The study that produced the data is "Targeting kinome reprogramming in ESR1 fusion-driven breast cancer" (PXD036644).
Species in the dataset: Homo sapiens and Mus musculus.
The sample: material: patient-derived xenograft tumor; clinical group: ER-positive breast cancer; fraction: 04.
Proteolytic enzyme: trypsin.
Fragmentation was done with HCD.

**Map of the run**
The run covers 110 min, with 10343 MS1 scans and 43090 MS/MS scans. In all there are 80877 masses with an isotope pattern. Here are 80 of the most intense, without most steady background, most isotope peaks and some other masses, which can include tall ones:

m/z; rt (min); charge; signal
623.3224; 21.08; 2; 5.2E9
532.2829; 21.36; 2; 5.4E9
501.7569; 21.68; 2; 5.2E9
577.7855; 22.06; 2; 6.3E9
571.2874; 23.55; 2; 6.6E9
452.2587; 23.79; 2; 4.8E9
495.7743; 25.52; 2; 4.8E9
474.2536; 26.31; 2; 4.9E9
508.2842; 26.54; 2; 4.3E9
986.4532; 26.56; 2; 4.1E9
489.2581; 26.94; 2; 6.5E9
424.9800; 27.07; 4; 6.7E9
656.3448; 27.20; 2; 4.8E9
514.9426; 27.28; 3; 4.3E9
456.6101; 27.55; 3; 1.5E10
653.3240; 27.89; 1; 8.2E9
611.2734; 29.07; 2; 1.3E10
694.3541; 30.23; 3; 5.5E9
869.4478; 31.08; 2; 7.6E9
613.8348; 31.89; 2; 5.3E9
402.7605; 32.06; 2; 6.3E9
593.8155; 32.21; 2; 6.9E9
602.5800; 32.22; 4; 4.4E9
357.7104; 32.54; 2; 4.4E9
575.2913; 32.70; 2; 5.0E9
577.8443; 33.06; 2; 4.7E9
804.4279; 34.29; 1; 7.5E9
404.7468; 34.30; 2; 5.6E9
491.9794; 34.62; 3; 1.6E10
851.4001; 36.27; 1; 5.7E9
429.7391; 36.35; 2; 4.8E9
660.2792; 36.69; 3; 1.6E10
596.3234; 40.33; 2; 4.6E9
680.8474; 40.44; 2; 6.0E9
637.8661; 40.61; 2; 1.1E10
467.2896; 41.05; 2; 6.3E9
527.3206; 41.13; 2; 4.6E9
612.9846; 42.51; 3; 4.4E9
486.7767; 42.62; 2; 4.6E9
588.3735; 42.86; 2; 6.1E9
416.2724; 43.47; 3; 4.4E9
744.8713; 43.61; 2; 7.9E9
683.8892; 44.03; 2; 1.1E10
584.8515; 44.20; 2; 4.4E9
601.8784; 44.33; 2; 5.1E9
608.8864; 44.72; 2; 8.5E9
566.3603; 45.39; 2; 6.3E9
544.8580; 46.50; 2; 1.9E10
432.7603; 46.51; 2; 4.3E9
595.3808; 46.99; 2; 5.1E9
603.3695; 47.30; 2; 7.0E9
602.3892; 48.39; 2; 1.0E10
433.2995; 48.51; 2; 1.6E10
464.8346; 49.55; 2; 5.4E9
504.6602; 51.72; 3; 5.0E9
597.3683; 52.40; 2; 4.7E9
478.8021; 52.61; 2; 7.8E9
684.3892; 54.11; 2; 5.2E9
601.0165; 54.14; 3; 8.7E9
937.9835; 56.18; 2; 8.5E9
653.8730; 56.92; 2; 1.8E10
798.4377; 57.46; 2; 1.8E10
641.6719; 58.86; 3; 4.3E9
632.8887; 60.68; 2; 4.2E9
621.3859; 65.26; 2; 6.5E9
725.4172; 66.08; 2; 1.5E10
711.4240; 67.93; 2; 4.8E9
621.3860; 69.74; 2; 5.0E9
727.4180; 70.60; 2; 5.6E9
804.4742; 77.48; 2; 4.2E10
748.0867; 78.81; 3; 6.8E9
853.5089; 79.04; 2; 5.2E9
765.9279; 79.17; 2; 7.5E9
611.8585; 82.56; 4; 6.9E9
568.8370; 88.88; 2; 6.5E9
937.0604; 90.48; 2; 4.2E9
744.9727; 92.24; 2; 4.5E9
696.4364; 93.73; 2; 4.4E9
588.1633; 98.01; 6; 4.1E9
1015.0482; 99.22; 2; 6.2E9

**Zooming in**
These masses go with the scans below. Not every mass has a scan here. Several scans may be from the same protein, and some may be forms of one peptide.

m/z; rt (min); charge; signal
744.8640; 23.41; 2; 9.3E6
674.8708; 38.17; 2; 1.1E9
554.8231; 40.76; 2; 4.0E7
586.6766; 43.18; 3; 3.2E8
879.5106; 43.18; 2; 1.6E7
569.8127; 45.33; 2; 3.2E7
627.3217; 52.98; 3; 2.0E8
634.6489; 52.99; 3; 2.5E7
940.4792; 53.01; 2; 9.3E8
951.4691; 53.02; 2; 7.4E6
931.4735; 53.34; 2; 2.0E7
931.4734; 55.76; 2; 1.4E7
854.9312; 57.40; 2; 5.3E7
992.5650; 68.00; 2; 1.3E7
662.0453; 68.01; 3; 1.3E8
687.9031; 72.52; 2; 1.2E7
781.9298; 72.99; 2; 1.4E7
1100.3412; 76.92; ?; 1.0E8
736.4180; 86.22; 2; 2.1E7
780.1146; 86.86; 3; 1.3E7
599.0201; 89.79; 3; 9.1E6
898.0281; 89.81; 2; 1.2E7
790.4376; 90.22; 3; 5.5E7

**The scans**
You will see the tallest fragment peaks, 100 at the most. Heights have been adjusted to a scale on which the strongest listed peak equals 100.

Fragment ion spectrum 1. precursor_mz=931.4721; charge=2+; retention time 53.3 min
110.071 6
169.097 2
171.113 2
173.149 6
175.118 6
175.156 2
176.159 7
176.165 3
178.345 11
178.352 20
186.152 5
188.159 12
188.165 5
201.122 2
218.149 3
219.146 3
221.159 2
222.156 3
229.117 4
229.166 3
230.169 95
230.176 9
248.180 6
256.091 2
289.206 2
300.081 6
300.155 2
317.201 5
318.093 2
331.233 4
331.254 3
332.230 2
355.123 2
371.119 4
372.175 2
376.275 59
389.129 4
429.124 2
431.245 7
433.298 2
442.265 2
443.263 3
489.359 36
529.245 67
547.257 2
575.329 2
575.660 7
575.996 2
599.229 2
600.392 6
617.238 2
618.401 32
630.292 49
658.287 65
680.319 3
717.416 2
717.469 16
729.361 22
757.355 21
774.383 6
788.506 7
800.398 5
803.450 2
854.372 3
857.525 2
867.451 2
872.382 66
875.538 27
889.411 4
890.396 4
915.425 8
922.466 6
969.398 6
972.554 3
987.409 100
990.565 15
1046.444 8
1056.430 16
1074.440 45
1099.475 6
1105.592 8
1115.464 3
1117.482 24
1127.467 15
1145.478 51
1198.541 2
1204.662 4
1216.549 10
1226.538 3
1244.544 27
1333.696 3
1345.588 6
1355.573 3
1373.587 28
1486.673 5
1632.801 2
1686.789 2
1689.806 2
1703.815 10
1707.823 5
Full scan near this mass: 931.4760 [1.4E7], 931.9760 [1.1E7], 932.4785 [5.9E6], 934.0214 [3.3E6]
Annotated peaks: 987.409 b7, 230.169 whole tag, 529.245 b3, 872.382 b6, 658.287 b4, 376.275 y1, 1145.478 b9, 630.292 a4, 1074.440 b8, 489.359 y2, 618.401 y3, 1373.587 b11, 1244.544 b10, 875.538 y6, 1117.482 a9, 729.361 a5, 757.355 b5, 1056.430 b8-H2O, 717.469 y4, 1127.467 b9-H2O, 990.565 y7, 1216.549 a10, 1046.444 a8, 1105.592 y8, 788.506 y5, 922.466 precursor-H2O++, 969.398 b7-H2O, 600.392 y3-H2O, 1345.588 a11, 300.081 internal DDS-H2O, 317.201 b1, 1486.673 b12, 1204.662 y9, 229.117 internal EV, 389.129 internal DDSA, 972.554 y7-H2O, 1226.538 b10-H2O, 854.372 b6-H2O, 1333.696 y10, 1355.573 b11-H2O, 318.093 internal DDS, 300.155 internal AVE, 289.206 a1, 857.525 y6-H2O, 201.122 internal EV-CO, 171.113 internal AV
Peptide call: (+229.16)-SD(-18.01)DEVDDSAVELK(+229.16)
P(correct): 0.45
Competing matches: (+229.16)-SDD(-18.01)EVDDSAVELK(+229.16) 0.45
Same sequence; the site is what is uncertain.
From: Collagen alpha-3(VI) chain (Col6a3, E9PWQ3, Mus musculus)

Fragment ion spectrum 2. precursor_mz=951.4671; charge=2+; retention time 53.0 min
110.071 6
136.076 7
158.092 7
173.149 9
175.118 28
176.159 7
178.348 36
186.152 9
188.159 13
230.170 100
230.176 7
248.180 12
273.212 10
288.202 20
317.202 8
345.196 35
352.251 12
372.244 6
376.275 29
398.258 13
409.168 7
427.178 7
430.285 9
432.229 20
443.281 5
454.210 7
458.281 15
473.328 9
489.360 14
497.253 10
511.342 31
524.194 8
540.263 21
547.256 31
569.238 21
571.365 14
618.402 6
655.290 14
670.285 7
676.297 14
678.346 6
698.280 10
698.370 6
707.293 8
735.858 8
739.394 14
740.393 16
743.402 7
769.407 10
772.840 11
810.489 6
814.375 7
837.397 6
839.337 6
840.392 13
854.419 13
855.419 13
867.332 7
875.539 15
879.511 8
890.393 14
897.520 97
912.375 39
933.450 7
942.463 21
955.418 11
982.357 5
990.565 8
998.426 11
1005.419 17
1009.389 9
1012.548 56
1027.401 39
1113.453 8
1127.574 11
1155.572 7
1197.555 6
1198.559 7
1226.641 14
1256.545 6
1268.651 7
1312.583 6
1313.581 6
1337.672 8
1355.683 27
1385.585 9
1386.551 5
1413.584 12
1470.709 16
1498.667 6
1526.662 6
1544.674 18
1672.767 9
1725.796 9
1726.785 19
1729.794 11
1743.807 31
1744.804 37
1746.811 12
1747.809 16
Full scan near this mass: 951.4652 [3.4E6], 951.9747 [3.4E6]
Annotated peaks: 230.170 whole tag, 897.520 y6, 1012.548 y7, 547.256 b3, 376.275 y1, 1355.683 y10, 942.463 precursor-H2O++, 432.229 b2, 1005.419 b7, 1470.709 y11, 890.393 b6, 489.360 y2, 1226.641 y9, 676.297 b4, 1413.584 b11, 1127.574 y8, 1385.585 a11, 879.511 y6-H2O, 1337.672 y10-H2O, 317.202 b1, 735.858 y11++, 409.168 internal SAVE(+21.98), 810.489 y5, 678.346 y10++, 1526.662 b12, 1498.667 a12
Peptide call: (+229.16)-SDDEVDDSAVELK(+229.16) with a sodium ion in place of a proton (+21.982 Da); the site is not settled
P(correct): 0.90
From: Collagen alpha-3(VI) chain (Col6a3, E9PWQ3, Mus musculus)

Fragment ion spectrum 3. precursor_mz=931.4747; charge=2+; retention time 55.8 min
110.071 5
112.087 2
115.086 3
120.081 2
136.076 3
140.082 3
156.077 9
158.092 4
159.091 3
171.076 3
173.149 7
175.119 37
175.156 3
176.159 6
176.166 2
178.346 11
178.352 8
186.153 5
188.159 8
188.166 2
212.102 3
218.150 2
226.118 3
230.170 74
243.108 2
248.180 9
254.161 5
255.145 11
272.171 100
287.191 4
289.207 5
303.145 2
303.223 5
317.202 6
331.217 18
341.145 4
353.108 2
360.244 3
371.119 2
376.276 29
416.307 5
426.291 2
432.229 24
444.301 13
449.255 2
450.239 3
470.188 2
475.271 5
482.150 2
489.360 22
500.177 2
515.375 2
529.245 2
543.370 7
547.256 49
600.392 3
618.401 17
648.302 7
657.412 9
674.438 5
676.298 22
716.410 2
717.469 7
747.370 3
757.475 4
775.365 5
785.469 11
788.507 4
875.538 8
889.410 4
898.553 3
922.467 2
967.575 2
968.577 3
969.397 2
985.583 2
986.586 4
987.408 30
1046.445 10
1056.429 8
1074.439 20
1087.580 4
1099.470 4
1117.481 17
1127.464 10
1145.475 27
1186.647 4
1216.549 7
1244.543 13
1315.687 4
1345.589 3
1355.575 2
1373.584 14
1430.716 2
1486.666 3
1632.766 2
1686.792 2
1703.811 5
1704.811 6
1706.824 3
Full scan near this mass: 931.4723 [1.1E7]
Annotated peaks: 230.170 whole tag, 547.256 b3, 987.408 b7, 376.276 y1, 1145.475 b9, 432.229 b2, 676.298 b4, 489.360 y2, 1074.439 b8, 618.401 y3, 1117.481 a9, 1373.584 b11, 1244.543 b10, 1046.445 a8, 1127.464 b9-H2O, 1056.429 b8-H2O, 875.538 y6, 1216.549 a10, 717.469 y4, 648.302 a4, 317.202 b1, 775.365 b5, 289.207 a1, 1087.580 y8, 788.507 y5, 1315.687 y10, 1186.647 y9, 1345.589 a11, 747.370 a5, 1486.666 b12, 600.392 y3-H2O, 969.397 b7-H2O, 1430.716 y11, 371.119 internal D(-18.01)DSA, 529.245 b3-H2O, 922.467 precursor-H2O++, 1355.575 b11-H2O
Peptide call: (+229.16)-SDDEVD(-18.01)DSAVELK(+229.16)
P(correct): 0.45
Competing matches: (+229.16)-SDDEVDD(-18.01)SAVELK(+229.16) 0.45
Same sequence; the site is what is uncertain.
From: Collagen alpha-3(VI) chain (Col6a3, E9PWQ3, Mus musculus)

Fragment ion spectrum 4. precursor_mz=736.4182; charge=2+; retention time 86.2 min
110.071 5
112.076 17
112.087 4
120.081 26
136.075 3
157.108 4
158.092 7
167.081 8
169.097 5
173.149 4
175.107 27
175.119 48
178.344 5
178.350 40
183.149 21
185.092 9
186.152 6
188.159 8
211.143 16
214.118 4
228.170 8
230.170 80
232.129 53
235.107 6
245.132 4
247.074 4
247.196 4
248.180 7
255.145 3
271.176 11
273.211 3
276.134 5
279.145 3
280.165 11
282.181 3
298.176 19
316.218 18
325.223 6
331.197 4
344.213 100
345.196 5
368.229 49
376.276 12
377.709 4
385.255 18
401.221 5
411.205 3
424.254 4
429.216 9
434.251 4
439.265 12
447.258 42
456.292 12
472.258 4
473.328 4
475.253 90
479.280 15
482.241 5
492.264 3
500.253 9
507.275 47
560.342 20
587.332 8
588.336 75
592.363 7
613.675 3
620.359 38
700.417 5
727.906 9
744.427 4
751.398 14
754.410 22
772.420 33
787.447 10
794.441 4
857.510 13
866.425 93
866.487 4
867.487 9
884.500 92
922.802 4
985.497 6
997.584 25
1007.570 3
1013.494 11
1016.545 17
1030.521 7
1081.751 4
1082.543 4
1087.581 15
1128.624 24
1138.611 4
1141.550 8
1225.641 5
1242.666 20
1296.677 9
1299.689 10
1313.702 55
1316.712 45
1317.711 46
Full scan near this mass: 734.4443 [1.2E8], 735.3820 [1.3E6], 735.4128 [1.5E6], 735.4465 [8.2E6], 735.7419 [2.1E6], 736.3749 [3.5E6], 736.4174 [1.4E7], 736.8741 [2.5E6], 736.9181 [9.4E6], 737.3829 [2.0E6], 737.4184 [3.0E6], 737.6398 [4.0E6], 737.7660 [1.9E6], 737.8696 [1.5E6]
Annotated peaks: 344.213 b1, 884.500 y8, 475.253 b2, 230.170 whole tag, 588.336 b3, 368.229 y3-NH3, 175.119 y1, 447.258 a2, 772.420 b5, 997.584 y9, 1128.624 y10, 754.410 b5-H2O, 183.149 internal LP-CO, 560.342 a3, 298.176 internal LPS, 316.218 a1, 385.255 y3, 1016.545 b7, 211.143 internal LP, 1087.581 b8, 439.265 y4-NH3, 456.292 y4, 271.176 y2-NH3, 280.165 internal LPS-H2O, 787.447 y7, 500.253 internal PSLMA, 429.216 internal MLPS, 185.092 internal PS, 867.487 b6-H2O, 727.906 precursor-NH3++, 587.332 y5, 167.081 internal PS-H2O, 158.092 y1-NH3, 169.097 internal AP, 700.417 y6, 744.427 a5, 157.108 y1-H2O, 112.087 R-NH3 immonium, 245.132 internal ML, 866.487 y8-H2O, 282.181 internal APL
Peptide call: (+229.16)-NMLPSLMAPLR
P(correct): 0.99
From: Collagen alpha-3(VI) chain (Col6a3, E9PWQ3, Mus musculus)

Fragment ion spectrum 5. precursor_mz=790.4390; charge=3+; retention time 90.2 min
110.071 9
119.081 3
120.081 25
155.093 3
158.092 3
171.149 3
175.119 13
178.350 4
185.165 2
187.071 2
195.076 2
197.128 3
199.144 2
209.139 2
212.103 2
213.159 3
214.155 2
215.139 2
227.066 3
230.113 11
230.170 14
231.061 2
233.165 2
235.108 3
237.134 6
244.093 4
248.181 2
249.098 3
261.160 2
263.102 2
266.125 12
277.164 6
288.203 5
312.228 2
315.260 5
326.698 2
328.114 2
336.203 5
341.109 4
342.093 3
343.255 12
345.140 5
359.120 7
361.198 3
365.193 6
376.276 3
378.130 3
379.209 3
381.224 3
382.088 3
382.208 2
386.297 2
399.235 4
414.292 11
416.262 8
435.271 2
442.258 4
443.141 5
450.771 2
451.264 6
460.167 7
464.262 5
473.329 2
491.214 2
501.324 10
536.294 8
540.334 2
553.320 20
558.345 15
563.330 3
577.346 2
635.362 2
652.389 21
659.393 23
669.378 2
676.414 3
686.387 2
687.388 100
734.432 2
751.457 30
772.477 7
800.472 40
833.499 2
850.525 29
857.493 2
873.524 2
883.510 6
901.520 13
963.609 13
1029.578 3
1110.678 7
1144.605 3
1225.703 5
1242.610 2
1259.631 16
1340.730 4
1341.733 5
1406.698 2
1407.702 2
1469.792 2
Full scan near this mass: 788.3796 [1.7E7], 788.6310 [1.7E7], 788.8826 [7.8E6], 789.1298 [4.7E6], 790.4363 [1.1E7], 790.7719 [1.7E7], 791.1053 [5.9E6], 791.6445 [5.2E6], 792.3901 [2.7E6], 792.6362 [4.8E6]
Annotated peaks: 687.388 b5, 800.472 b6, 751.457 y6, 850.525 y7, 120.081 F immonium, 659.393 a5, 652.389 y5, 553.320 y4, 1259.631 b10, 558.345 b4, 230.170 whole tag, 901.520 b7, 963.609 y8, 175.119 y1, 266.125 internal HQ, 343.255 b1, 414.292 b2, 230.113 internal TQ, 501.324 b3, 110.071 H immonium, 536.294 y4-NH3, 416.262 y3, 772.477 a6, 460.167 internal TQDD, 359.120 internal QDD, 1110.678 y9, 883.510 b7-H2O, 365.193 internal VHQ, 277.164 y4++, 237.134 internal VH, 345.140 internal TQD, 1341.733 y11 isotope, 336.203 internal VVH, 315.260 a1, 464.262 internal VVHQ, 1225.703 y10, 288.203 y2, 1340.730 y11, 399.235 y3-NH3, 244.093 internal QD, 158.092 y1-NH3, 197.128 internal IT-H2O, 1144.605 b9, 171.149 internal VV-CO, 213.159 internal LV, 379.209 internal HQI, 378.130 internal DDF, 235.108 internal DF-CO, 1029.578 b8, 215.139 internal IT, 185.165 internal LV-CO, 261.160 internal FL, 1242.610 b10-NH3, 1407.702 b11 isotope, 212.103 internal TQ-H2O, 435.271 internal VVVH, 233.165 internal FL-CO, 199.144 internal VV, 1406.698 b11, 263.102 internal DF, 734.432 y6-NH3, 635.362 y5-NH3, 187.071 internal GE, 833.499 y7-NH3, 491.214 internal DDFL, 473.329 a3, 326.698 y5++, 312.228 internal LVV, 873.524 a7, 540.334 b4-H2O, 386.297 a2, 231.061 internal DD, 669.378 b5-H2O, 209.139 internal VH-CO
Peptide call: (+229.16)-LASGEITQDDFLVVVHQIR
P(correct): 0.99
From: Pre-mRNA cleavage complex 2 protein Pcf11 (PCF11, O94913, Homo sapiens)

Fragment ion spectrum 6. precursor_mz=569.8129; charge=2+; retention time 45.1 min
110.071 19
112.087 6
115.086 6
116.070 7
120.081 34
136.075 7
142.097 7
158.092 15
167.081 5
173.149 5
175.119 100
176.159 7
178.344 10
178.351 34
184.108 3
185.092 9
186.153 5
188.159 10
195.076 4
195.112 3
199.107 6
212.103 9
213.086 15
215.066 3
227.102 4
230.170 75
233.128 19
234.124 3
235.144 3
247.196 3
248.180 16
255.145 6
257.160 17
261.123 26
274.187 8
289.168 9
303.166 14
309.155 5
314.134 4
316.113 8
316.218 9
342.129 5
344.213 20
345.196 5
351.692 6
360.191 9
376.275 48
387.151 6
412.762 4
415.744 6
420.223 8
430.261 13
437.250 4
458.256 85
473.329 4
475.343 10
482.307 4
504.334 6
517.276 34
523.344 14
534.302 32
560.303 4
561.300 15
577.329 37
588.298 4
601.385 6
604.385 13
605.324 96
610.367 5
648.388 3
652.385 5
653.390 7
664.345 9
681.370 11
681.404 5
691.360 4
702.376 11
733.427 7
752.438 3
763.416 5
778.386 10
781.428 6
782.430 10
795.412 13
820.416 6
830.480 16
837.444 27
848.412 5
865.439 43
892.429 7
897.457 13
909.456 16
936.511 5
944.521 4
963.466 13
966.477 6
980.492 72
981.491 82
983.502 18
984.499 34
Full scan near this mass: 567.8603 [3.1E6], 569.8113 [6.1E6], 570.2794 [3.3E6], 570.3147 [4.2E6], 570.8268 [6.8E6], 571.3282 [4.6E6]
Annotated peaks: 175.119 y1, 605.324 b3, 458.256 b2, 230.170 whole tag, 865.439 b5, 577.329 a3, 120.081 F immonium, 517.276 y4-NH3, 534.302 y4, 837.444 a5, 261.123 internal PY, 344.213 b1, 233.128 internal PY-CO, 257.160 y2-NH3, 158.092 y1-NH3, 561.300 precursor-NH3++, 795.412 y6, 430.261 a2, 681.370 y5, 702.376 b4, 778.386 y6-NH3, 360.191 internal PYV, 316.218 a1, 664.345 y5-NH3, 274.187 y2, 420.223 y3-NH3, 136.075 Y immonium, 112.087 R-NH3 immonium, 848.412 b5-NH3, 588.298 b3-NH3, 437.250 y3
Peptide call: (+229.16)-NNFPYVR
P(correct): 0.99
From: Collagen alpha-3(VI) chain (Col6a3, E9PWQ3, Mus musculus)

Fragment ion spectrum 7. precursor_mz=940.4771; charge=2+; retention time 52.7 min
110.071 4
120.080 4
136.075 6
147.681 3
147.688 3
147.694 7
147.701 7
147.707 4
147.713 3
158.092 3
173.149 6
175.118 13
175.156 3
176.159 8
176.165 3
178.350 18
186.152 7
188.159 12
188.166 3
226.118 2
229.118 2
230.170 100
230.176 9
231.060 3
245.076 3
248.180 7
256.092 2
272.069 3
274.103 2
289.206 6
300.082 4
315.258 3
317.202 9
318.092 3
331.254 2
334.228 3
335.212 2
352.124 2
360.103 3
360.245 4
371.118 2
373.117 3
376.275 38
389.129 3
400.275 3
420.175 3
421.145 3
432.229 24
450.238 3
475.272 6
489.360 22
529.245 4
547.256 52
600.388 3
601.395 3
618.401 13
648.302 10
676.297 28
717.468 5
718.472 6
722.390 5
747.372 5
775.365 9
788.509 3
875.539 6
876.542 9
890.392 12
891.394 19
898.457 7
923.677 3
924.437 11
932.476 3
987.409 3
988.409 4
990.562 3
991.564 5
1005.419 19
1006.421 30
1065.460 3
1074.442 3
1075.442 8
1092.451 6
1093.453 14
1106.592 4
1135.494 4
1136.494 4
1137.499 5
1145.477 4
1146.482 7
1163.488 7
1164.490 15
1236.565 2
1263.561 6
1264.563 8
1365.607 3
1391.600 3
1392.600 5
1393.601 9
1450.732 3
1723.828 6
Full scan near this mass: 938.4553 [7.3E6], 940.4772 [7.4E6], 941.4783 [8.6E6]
Compared with scan 2, this peptide measures about 21.98 Da lighter. The peaks in common include scan 2's b1, b2, b3, b4, b6, b7, y1 and y2. Moved by the same mass: that scan's b11 to 1391.600, y5 to 788.509, y6 to 875.539, y7 to 990.562.
Annotated peaks: 230.170 whole tag, 547.256 b3, 376.275 y1, 676.297 b4, 432.229 b2, 489.360 y2, 1005.419 b7, 618.401 y3, 890.392 b6, 648.302 a4, 317.202 b1, 775.365 b5, 1163.488 b9, 289.206 a1, 1092.451 b8, 875.539 y6, 747.372 a5, 1137.499 a9 2nd isotope, 717.468 y4, 1136.494 a9 isotope, 300.082 internal DDS-H2O, 1135.494 a9, 988.409 b7-H2O isotope, 1145.477 b9-H2O, 529.245 b3-H2O, 360.103 internal DDE, 788.509 y5, 600.388 y3-H2O, 1074.442 b8-H2O, 1391.600 b11, 987.409 b7-H2O, 389.129 internal DDSA, 990.562 y7, 318.092 internal DDS, 256.092 internal DSA-H2O, 274.103 internal DSA
Peptide call: (+229.16)-SDDEVDDSAVELK(+229.16)
P(correct): 0.99
From: Collagen alpha-3(VI) chain (Col6a3, E9PWQ3, Mus musculus)

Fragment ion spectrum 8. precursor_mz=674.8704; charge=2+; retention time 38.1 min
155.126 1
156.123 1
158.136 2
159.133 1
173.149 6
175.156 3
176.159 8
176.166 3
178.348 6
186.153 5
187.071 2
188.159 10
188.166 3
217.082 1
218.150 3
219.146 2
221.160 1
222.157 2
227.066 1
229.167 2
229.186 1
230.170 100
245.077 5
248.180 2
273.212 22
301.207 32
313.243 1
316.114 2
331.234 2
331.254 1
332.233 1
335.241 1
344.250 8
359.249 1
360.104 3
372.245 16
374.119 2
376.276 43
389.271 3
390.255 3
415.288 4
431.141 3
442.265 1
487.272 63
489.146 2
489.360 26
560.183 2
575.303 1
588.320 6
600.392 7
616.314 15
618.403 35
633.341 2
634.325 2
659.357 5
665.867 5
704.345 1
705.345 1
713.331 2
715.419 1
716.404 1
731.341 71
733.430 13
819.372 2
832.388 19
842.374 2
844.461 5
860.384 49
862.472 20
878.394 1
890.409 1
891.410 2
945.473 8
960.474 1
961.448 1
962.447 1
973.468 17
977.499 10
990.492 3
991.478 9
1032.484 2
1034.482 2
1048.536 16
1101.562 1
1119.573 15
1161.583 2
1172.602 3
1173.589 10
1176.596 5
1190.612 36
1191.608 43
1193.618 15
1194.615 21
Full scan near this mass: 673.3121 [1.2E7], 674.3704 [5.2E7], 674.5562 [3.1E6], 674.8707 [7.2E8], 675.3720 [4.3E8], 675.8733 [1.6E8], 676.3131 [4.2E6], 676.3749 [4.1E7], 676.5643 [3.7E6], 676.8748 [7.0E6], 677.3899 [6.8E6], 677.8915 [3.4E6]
Annotated peaks: 230.170 whole tag, 731.341 b5, 487.272 b3, 860.384 b6, 376.276 y1, 618.403 y3, 301.207 b1, 489.360 y2, 273.212 a1, 862.472 y5, 832.388 a6, 973.468 b7, 1048.536 y7, 372.245 b2, 616.314 b4, 733.430 y4, 977.499 y6, 945.473 a7, 344.250 a2, 600.392 y3-H2O, 588.320 a4, 245.077 internal DE, 844.461 y5-H2O, 665.867 precursor-H2O++, 360.104 internal DED, 431.141 internal ADED, 489.146 internal DEDE, 316.114 internal ADE, 187.071 internal AD, 713.331 b5-H2O, 842.374 b6-H2O, 374.119 internal EDE, 716.404 y4-NH3, 960.474 y6-NH3, 359.249 y1-NH3, 715.419 y4-H2O, 217.082 internal DE-CO, 227.066 internal DE-H2O
Peptide call: (+229.16)-AADEDELK(+229.16)
P(correct): 0.99
From: Collagen alpha-3(VI) chain (Col6a3, E9PWQ3, Mus musculus)

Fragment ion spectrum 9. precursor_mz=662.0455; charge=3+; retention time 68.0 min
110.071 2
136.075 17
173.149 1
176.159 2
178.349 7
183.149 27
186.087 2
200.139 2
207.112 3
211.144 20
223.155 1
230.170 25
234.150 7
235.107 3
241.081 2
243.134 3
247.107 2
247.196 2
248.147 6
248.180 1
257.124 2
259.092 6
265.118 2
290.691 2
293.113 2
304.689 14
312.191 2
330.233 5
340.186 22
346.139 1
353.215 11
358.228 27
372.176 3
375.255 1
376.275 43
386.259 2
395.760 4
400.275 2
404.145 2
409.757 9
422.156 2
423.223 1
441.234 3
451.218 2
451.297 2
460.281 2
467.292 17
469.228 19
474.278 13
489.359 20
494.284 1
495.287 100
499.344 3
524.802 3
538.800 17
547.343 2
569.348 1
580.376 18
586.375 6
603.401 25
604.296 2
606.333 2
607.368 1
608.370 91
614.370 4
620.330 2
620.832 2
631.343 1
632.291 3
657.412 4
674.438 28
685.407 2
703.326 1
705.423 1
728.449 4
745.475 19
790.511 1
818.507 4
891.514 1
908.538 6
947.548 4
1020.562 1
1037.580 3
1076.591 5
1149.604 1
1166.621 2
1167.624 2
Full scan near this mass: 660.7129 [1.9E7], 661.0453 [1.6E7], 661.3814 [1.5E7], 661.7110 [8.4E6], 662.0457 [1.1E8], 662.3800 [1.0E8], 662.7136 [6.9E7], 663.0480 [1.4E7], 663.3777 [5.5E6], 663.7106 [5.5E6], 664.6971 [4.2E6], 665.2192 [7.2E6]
Annotated peaks: 495.287 b2, 608.370 b3, 376.275 y1, 674.438 y4, 183.149 internal IP-CO, 358.228 b1, 230.170 whole tag, 603.401 y3, 340.186 internal PLE, 211.144 internal IP, 489.359 y2, 469.228 internal PLEE, 745.475 y5, 580.376 a3, 538.800 b7++, 136.075 Y immonium, 467.292 a2, 304.689 b3++, 474.278 b6++, 353.215 b4++, 409.757 b5++, 259.092 internal EE, 248.147 b2++, 908.538 y6, 586.375 y3-NH3, 330.233 a1, 1076.591 b7, 947.548 b6, 657.412 y4-NH3, 818.507 b5, 728.449 y5-NH3, 235.107 internal YA, 243.134 internal LE, 1037.580 y7, 207.112 internal YA-CO, 632.291 internal PLEEY, 372.176 internal LEE, 404.145 internal EEY-H2O, 265.118 internal EY-CO, 620.832 b8++ isotope, 241.081 internal EE-H2O, 422.156 internal EEY, 620.330 b8++, 186.087 internal AN, 1167.624 y8 isotope, 293.113 internal EY, 257.124 internal AAN, 1166.621 y8, 110.071 H immonium, 705.423 b4, 891.514 y6-NH3, 1020.562 y7-NH3, 790.511 a5, 1149.604 y8-NH3, 703.326 internal PLEEYA
Peptide call: (+229.16)-QHIPLEEYAANLK(+229.16)
P(correct): 0.99
From: Isoamyl acetate-hydrolyzing esterase 1 homolog (IAH1, Q2TAA2, Homo sapiens)

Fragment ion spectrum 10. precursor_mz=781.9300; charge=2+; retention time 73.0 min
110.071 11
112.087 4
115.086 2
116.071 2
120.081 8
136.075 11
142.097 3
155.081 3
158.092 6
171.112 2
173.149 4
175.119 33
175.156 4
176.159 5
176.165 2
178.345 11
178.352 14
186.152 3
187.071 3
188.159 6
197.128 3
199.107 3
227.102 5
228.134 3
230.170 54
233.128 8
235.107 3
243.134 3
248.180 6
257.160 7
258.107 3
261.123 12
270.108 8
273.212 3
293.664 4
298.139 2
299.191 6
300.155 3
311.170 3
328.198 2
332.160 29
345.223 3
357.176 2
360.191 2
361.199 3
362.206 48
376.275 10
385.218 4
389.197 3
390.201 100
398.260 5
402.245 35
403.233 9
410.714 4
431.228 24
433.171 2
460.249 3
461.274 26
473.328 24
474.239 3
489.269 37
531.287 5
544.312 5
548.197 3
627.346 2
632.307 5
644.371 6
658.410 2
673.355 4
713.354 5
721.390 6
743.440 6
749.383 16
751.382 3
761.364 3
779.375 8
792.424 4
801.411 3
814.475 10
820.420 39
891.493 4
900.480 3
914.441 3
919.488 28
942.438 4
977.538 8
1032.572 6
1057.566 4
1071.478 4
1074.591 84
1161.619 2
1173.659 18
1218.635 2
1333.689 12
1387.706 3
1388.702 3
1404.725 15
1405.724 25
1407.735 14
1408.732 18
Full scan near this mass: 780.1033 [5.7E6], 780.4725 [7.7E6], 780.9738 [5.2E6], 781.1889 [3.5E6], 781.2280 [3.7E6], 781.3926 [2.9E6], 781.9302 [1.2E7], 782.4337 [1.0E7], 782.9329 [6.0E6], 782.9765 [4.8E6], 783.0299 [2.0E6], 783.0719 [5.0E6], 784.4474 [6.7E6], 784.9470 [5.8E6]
Annotated peaks: 390.201 b1, 1074.591 y10, 230.170 whole tag, 362.206 a1, 820.420 b5, 489.269 b2, 402.245 y4, 175.119 y1, 332.160 internal PYA, 919.488 b6, 461.274 a2, 431.228 internal VPYA, 1173.659 y11, 749.383 b4, 261.123 internal PY, 136.075 Y immonium, 814.475 y8, 977.538 y9, 233.128 internal PY-CO, 257.160 y2-NH3, 743.440 y7, 1032.572 b7, 644.371 y6, 158.092 y1-NH3, 721.390 a4, 544.312 internal PYAVI, 531.287 y5, 673.355 internal PYAVIE, 1057.566 y10-NH3, 112.087 R-NH3 immonium, 792.424 a5, 385.218 y4-NH3, 891.493 a6, 300.155 internal IEG, 258.107 internal EGA, 228.134 internal GAV, 345.223 y3, 187.071 internal EG, 243.134 internal IE, 235.107 internal YA, 197.128 internal VP, 1161.619 b8, 627.346 y6-NH3, 328.198 y3-NH3, 357.176 internal EGAV, 171.112 internal AV, 1218.635 b9, 360.191 internal VPY
Peptide call: (+229.16)-C(+57.02)VPYAVIEGAVR
P(correct): 0.99
From: Mitochondrial ubiquitin ligase activator of NFKB 1 (MUL1, Q969V5, Homo sapiens)

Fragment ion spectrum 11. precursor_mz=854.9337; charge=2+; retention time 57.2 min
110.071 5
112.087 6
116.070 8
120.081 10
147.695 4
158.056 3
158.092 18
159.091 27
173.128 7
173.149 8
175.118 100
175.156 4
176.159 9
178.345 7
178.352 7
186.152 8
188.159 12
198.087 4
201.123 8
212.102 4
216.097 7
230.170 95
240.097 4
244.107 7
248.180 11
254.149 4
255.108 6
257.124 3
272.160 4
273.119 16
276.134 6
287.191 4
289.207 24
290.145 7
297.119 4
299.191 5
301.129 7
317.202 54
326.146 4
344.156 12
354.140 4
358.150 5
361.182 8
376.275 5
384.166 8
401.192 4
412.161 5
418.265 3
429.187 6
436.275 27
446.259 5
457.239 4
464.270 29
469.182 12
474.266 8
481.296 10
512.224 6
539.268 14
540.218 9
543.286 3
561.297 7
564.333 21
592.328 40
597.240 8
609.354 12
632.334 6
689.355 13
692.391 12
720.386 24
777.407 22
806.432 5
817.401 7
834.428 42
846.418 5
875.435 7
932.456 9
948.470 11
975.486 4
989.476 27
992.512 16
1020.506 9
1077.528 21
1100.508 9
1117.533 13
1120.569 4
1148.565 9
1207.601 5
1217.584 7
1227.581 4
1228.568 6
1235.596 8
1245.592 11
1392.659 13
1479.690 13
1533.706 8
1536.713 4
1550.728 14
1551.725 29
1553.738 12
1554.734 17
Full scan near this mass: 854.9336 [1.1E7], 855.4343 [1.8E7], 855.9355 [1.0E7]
Annotated peaks: 175.118 y1, 230.170 whole tag, 317.202 b1, 834.428 b6, 592.328 b3, 464.270 b2, 989.476 y10, 159.091 W immonium, 436.275 a2, 289.207 a1, 720.386 b4, 777.407 b5, 564.333 a3, 1077.528 b8, 158.092 y1-NH3, 992.512 a7, 273.119 y2-NH3, 689.355 y7, 1392.659 y13, 1117.533 y11, 692.391 a4, 344.156 y3-NH3, 1245.592 y12, 120.081 F immonium, 1020.506 b7, 1100.508 y11-NH3, 932.456 y9, 1148.565 b9, 474.266 y4, 1235.596 b10, 201.123 internal SL, 361.182 y3, 875.435 y8, 290.145 y2, 1217.584 b10-H2O, 244.107 internal GW, 301.129 internal GGW, 561.297 y5, 817.401 b6-NH3, 216.097 internal GAS, 173.128 internal SL-CO, 1228.568 y12-NH3, 276.134 internal FQ, 112.087 R-NH3 immonium, 632.334 y6, 429.187 internal QGGW, 806.432 a6, 358.150 internal GGWG, 446.259 b2-H2O, 846.418 precursor-NH3++, 1207.601 a10, 272.160 internal ASL, 254.149 internal ASL-H2O, 457.239 y4-NH3, 1227.581 y12-H2O, 198.087 internal GAS-H2O, 1120.569 a9, 543.286 y5-H2O, 257.124 internal QQ
Peptide call: (+229.16)-SFQQGGWGASLADR
P(correct): 0.99
From: Isoamyl acetate-hydrolyzing esterase 1 homolog (IAH1, Q2TAA2, Homo sapiens)

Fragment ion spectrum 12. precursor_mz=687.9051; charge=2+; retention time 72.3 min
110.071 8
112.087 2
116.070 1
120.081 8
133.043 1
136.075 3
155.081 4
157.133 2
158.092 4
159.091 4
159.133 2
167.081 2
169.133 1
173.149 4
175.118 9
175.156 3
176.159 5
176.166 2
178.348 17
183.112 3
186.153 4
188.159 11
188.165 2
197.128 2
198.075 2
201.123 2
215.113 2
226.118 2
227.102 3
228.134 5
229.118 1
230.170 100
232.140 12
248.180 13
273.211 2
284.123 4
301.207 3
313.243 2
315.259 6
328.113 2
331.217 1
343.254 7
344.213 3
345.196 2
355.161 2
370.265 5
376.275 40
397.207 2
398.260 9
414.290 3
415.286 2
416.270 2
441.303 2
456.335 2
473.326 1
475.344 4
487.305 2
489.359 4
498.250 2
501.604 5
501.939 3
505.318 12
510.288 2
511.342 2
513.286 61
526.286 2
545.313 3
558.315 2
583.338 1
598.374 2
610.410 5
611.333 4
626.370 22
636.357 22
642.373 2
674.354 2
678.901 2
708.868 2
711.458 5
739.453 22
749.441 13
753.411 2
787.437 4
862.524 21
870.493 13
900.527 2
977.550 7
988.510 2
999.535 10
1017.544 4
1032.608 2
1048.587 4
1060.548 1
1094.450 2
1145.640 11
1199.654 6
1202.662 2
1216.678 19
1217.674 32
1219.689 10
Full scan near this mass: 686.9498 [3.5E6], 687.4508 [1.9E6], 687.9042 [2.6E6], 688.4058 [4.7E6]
Annotated peaks: 230.170 whole tag, 513.286 b3, 376.275 y1, 739.453 b5, 636.357 y3, 626.370 b4, 862.524 y5, 870.493 b6, 749.441 y4, 505.318 y2, 999.535 b7, 398.260 b2, 977.550 y6, 370.265 a2, 711.458 a5, 1048.587 y7, 598.374 a4, 487.305 y2-H2O, 678.901 precursor-H2O++
Peptide call: (+229.16)-PADLLMEK(+229.16)
P(correct): 0.99
From: DNA excision repair protein ERCC-1 (ERCC1, P07992, Homo sapiens)

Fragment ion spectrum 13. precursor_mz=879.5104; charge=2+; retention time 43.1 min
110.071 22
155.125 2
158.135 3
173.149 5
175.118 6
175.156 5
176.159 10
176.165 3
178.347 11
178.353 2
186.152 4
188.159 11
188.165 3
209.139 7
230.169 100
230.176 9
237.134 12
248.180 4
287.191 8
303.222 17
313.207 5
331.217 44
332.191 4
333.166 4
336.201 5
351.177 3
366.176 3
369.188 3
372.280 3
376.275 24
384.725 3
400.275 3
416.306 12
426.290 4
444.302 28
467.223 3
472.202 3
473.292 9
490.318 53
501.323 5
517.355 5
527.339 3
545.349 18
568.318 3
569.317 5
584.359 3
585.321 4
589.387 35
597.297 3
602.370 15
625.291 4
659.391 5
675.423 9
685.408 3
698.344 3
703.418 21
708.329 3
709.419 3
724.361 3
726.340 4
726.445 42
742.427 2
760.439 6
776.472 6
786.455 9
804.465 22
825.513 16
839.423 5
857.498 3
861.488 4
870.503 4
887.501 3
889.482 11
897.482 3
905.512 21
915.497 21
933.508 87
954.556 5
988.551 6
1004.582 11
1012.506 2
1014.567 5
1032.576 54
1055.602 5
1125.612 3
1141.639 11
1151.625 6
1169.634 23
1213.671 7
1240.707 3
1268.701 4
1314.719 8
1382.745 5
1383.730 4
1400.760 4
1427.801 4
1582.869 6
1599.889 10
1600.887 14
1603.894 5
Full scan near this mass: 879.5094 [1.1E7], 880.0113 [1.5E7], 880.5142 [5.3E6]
Annotated peaks: 230.169 whole tag, 933.508 b7, 1032.576 b8, 490.318 y2, 331.217 b1, 726.445 y4, 589.387 y3, 444.302 b2, 376.275 y1, 1169.634 b9, 804.465 b6, 110.071 H immonium, 915.497 b7-H2O, 905.512 a7, 703.418 b5, 545.349 b3, 303.222 a1, 825.513 y5, 602.370 b4, 416.306 a2, 237.134 internal VH, 1004.582 a8, 1141.639 a9, 675.423 a5, 473.292 y2-NH3, 786.455 b6-H2O, 1314.719 y10, 209.139 internal VH-CO, 1213.671 y9, 776.472 a6, 1151.625 b9-H2O, 517.355 a3, 1014.567 b8-H2O, 1055.602 y7, 336.201 internal VHV, 954.556 y6, 1382.745 b11, 870.503 precursor-H2O++, 1427.801 y11, 426.290 b2-H2O, 1268.701 b10, 585.321 b9++, 685.408 b5-H2O, 527.339 b3-H2O, 467.223 internal TEVH, 584.359 b4-H2O, 366.176 internal EVH, 351.177 internal HVN, 1240.707 a10, 709.419 y4-NH3
Peptide call: (+229.16)-TLTGTTEVHVNK(+229.16)
P(correct): 0.99
From: Collagen alpha-3(VI) chain (Col6a3, E9PWQ3, Mus musculus)

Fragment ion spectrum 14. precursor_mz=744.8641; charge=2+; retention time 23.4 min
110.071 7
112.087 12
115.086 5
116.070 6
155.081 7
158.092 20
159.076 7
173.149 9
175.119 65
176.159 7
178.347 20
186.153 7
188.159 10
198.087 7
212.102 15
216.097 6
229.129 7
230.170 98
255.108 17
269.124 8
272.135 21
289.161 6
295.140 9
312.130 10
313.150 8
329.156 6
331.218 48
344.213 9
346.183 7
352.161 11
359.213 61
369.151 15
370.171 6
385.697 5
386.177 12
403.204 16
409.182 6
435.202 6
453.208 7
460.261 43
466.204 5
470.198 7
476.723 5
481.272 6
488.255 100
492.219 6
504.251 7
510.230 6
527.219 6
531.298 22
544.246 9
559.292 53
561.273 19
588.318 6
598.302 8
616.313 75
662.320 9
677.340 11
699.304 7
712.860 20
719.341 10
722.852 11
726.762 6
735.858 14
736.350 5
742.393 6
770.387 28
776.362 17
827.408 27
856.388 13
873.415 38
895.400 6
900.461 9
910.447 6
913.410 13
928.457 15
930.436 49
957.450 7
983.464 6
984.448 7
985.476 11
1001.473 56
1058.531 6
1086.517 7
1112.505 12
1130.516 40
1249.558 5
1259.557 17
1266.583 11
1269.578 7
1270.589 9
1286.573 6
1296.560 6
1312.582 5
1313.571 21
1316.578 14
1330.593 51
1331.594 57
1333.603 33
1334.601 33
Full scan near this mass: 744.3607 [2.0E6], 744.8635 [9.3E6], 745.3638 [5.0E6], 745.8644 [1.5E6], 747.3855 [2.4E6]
Annotated peaks: 488.255 b2, 230.170 whole tag, 616.313 b4, 175.119 y1, 359.213 b1, 1001.473 y12, 559.292 b3, 930.436 y11, 331.218 a1, 460.261 a2, 1130.516 y13, 873.415 y10, 770.387 b6, 827.408 b7, 531.298 a3, 272.135 y2-NH3, 158.092 y1-NH3, 561.273 y6, 776.362 y9, 403.204 y4, 212.102 internal GPG, 928.457 b8, 735.858 precursor-H2O++, 856.388 y10-NH3, 913.410 y11-NH3, 386.177 y4-NH3, 112.087 R-NH3 immonium, 1112.505 y13-H2O, 985.476 b9, 719.341 y8, 544.246 y6-NH3, 900.461 a8, 662.320 y7, 269.124 internal GPGG, 598.302 b4-H2O, 313.150 internal PGGT, 984.448 y12-NH3, 346.183 y3, 504.251 y5, 198.087 internal GGT-H2O, 155.081 internal GP, 1086.517 b10, 159.076 internal GT, 1058.531 a10, 370.171 internal PGGTG, 742.393 a6, 588.318 a4, 983.464 y12-H2O, 329.156 y3-NH3, 216.097 internal GGT, 910.447 b8-H2O, 289.161 y2, 736.350 precursor-NH3++
Peptide call: (+229.16)-EEAGPGGTGTGGNR
P(correct): 0.99
From: Splicing factor, suppressor of white-apricot homolog (Sfswap, Q3USH5, Mus musculus)

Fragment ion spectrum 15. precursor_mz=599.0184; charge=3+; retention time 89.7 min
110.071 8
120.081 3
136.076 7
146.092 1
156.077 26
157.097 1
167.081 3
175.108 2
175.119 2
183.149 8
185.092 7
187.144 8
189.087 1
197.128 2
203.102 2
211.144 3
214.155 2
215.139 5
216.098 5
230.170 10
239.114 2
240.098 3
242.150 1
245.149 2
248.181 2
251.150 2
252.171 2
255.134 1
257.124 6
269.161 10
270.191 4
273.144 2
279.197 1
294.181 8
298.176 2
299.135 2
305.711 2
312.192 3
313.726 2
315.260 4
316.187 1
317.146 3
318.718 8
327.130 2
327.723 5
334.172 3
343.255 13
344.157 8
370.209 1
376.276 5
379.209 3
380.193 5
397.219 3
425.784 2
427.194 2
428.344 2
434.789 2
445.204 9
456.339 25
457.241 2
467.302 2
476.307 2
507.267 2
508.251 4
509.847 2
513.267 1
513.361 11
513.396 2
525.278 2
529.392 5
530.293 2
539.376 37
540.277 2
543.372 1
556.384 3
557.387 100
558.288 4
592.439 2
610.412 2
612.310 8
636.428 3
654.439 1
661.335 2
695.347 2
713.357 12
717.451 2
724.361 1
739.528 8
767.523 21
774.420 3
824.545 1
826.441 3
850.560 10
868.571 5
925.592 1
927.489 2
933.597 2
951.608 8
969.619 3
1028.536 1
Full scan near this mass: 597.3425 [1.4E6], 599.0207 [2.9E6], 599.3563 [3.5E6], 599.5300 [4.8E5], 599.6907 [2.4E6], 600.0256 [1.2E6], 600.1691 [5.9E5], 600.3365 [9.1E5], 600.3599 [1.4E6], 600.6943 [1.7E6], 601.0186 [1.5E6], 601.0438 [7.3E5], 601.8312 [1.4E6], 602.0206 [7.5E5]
Annotated peaks: 557.387 b3, 539.376 b3-H2O, 156.077 y1, 456.339 b2, 767.523 b5, 343.255 b1, 713.357 y6, 269.161 y2, 230.170 whole tag, 850.560 b6-H2O, 445.204 internal TSQQ, 344.157 internal SQQ, 612.310 y5, 951.608 b7-H2O, 110.071 H immonium, 739.528 a5, 187.144 internal LT-CO, 294.181 internal LTP-H2O, 183.149 internal PI-CO, 185.092 internal TT-H2O, 257.124 internal QQ, 216.098 internal SQ, 868.571 b6, 380.193 y3-NH3, 215.139 internal LT, 529.392 a3, 315.260 a1, 508.251 y4-NH3, 379.209 y3-H2O, 397.219 y3, 211.144 internal PI, 636.428 b4-H2O, 826.441 y7, 312.192 internal LTP, 317.146 internal TSQ, 969.619 b7, 298.176 internal ITT-H2O, 428.344 a2, 175.108 internal TT-CO, 203.102 internal TT, 299.135 internal TSQ-H2O, 507.267 y4-H2O, 251.150 y2-H2O, 197.128 internal LT-H2O, 457.241 internal SQQI, 927.489 y8, 525.278 y4, 214.155 internal QI-CO, 695.347 y6-H2O, 1028.536 y9, 189.087 internal TS, 370.209 internal QQI, 316.187 internal ITT, 654.439 b4, 242.150 internal QI
Peptide call: (+229.16)-LLTPITTLTSQQIH
P(correct): 0.99
From: Collagen alpha-3(VI) chain (Col6a3, E9PWQ3, Mus musculus)

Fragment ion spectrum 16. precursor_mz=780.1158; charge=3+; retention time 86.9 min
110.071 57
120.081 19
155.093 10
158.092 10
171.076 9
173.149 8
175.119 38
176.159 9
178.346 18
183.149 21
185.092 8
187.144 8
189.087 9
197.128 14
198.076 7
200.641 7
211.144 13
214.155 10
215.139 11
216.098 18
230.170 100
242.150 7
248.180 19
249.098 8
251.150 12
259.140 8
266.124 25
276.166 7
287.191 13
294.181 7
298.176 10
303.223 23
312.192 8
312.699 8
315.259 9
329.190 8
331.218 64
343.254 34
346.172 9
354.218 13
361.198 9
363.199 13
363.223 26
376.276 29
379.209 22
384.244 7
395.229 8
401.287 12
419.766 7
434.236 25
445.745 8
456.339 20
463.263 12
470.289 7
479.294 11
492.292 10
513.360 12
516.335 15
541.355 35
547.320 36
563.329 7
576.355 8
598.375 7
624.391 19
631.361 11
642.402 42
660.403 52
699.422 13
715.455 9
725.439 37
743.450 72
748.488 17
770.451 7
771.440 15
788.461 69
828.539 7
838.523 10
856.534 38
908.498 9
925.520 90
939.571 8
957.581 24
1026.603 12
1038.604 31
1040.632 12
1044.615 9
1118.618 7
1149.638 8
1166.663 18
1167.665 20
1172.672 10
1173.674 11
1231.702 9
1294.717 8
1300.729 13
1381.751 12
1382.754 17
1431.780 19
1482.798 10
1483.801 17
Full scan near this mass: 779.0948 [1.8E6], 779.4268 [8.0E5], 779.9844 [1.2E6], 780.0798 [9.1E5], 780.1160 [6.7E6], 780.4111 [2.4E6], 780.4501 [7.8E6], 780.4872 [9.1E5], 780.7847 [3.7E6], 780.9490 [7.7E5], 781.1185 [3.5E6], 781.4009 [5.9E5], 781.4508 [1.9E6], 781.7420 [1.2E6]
Annotated peaks: 230.170 whole tag, 925.520 y8, 743.450 b5, 788.461 y7, 331.218 b1, 110.071 H immonium, 660.403 y6, 642.402 b4, 175.119 y1, 856.534 b6, 725.439 b5-H2O, 547.320 y5, 541.355 b3, 1038.604 y9, 434.236 y4, 266.124 internal HQ, 957.581 b7, 303.223 a1, 379.209 internal QIH, 183.149 internal PI-CO, 1167.665 y10 isotope, 624.391 b4-H2O, 1166.663 y10, 216.098 internal SQ, 1382.754 y12 isotope, 1483.801 y13 isotope, 771.440 y7-NH3, 197.128 internal IT-H2O, 211.144 internal PI, 363.199 y3, 1300.729 b10, 1381.751 y12, 251.150 internal IH, 1026.603 b8-H2O, 513.360 a3, 463.263 y8++, 1173.674 b9 isotope, 215.139 internal IT, 158.092 y1-NH3, 1172.672 b9, 1482.798 y13, 838.523 b6-H2O, 492.292 internal IHQI, 214.155 internal QI-CO, 908.498 y8-NH3, 1044.615 b8, 346.172 y3-NH3, 715.455 a5, 189.087 internal TS, 171.076 internal TS-H2O, 312.192 internal PIT, 939.571 b7-H2O, 1294.717 y11, 259.140 y2-NH3, 1149.638 y10-NH3, 187.144 internal IT-CO, 242.150 internal QI, 828.539 a6, 770.451 y7-H2O, 294.181 internal PIT-H2O, 276.166 y2
Peptide call: (+229.16)-TPITTLTSQQIHQILASTR
P(correct): 0.99
From: Collagen alpha-3(VI) chain (Col6a3, E9PWQ3, Mus musculus)

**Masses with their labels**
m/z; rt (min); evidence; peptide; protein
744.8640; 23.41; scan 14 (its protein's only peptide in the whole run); (+229.16)-EEAGPGGTGTGGNR; Sfswap (rests on one peptide)
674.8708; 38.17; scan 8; (+229.16)-AADEDELK(+229.16); Col6a3
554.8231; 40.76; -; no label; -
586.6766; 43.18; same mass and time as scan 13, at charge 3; (+229.16)-TLTGTTEVHVNK(+229.16); Col6a3
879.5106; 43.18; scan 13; (+229.16)-TLTGTTEVHVNK(+229.16); Col6a3
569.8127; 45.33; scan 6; (+229.16)-NNFPYVR; Col6a3
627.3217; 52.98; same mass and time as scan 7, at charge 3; (+229.16)-SDDEVDDSAVELK(+229.16); Col6a3
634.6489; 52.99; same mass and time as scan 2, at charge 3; (+229.16)-SDDEVDDSAVELK(+229.16) with a sodium ion in place of a proton (+21.982 Da) (unlocalised); Col6a3
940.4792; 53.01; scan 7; (+229.16)-SDDEVDDSAVELK(+229.16); Col6a3
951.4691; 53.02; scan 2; (+229.16)-SDDEVDDSAVELK(+229.16), carrying a sodium ion in place of a proton (+21.982 Da) at an undetermined site; Col6a3
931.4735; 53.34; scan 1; (+229.16)-SD(-18.01)DEVDDSAVELK(+229.16) (site uncertain); Col6a3
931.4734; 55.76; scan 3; (+229.16)-SDDEVD(-18.01)DSAVELK(+229.16) (site uncertain); Col6a3
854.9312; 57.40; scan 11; (+229.16)-SFQQGGWGASLADR; IAH1
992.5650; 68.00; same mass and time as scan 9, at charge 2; (+229.16)-QHIPLEEYAANLK(+229.16); IAH1
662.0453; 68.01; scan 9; (+229.16)-QHIPLEEYAANLK(+229.16); IAH1
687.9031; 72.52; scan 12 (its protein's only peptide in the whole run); (+229.16)-PADLLMEK(+229.16); ERCC1 (rests on one peptide)
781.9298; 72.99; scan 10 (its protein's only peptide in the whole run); (+229.16)-C(+57.02)VPYAVIEGAVR; MUL1 (rests on one peptide)
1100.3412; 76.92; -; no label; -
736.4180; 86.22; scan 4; (+229.16)-NMLPSLMAPLR; Col6a3
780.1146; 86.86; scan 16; (+229.16)-TPITTLTSQQIHQILASTR; Col6a3
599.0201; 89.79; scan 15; (+229.16)-LLTPITTLTSQQIH; Col6a3
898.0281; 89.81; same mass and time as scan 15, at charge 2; (+229.16)-LLTPITTLTSQQIH; Col6a3
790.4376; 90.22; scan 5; (+229.16)-LASGEITQDDFLVVVHQIR; PCF11

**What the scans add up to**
- Scans 1, 2, 3, 4, 6, 7, 8, 13, 15 and 16: 7 peptides of Collagen alpha-3(VI) chain (Col6a3, E9PWQ3, Mus musculus). These scans cover residues 585-592, 614-636, 652-658, 1345-1357 and 1401-1421 of its 3284 residues.
- Scans 9 and 11: 2 peptides of Isoamyl acetate-hydrolyzing esterase 1 homolog (IAH1, Q2TAA2, Homo sapiens). These scans cover residues 29-42 and 100-112 of its 248 residues.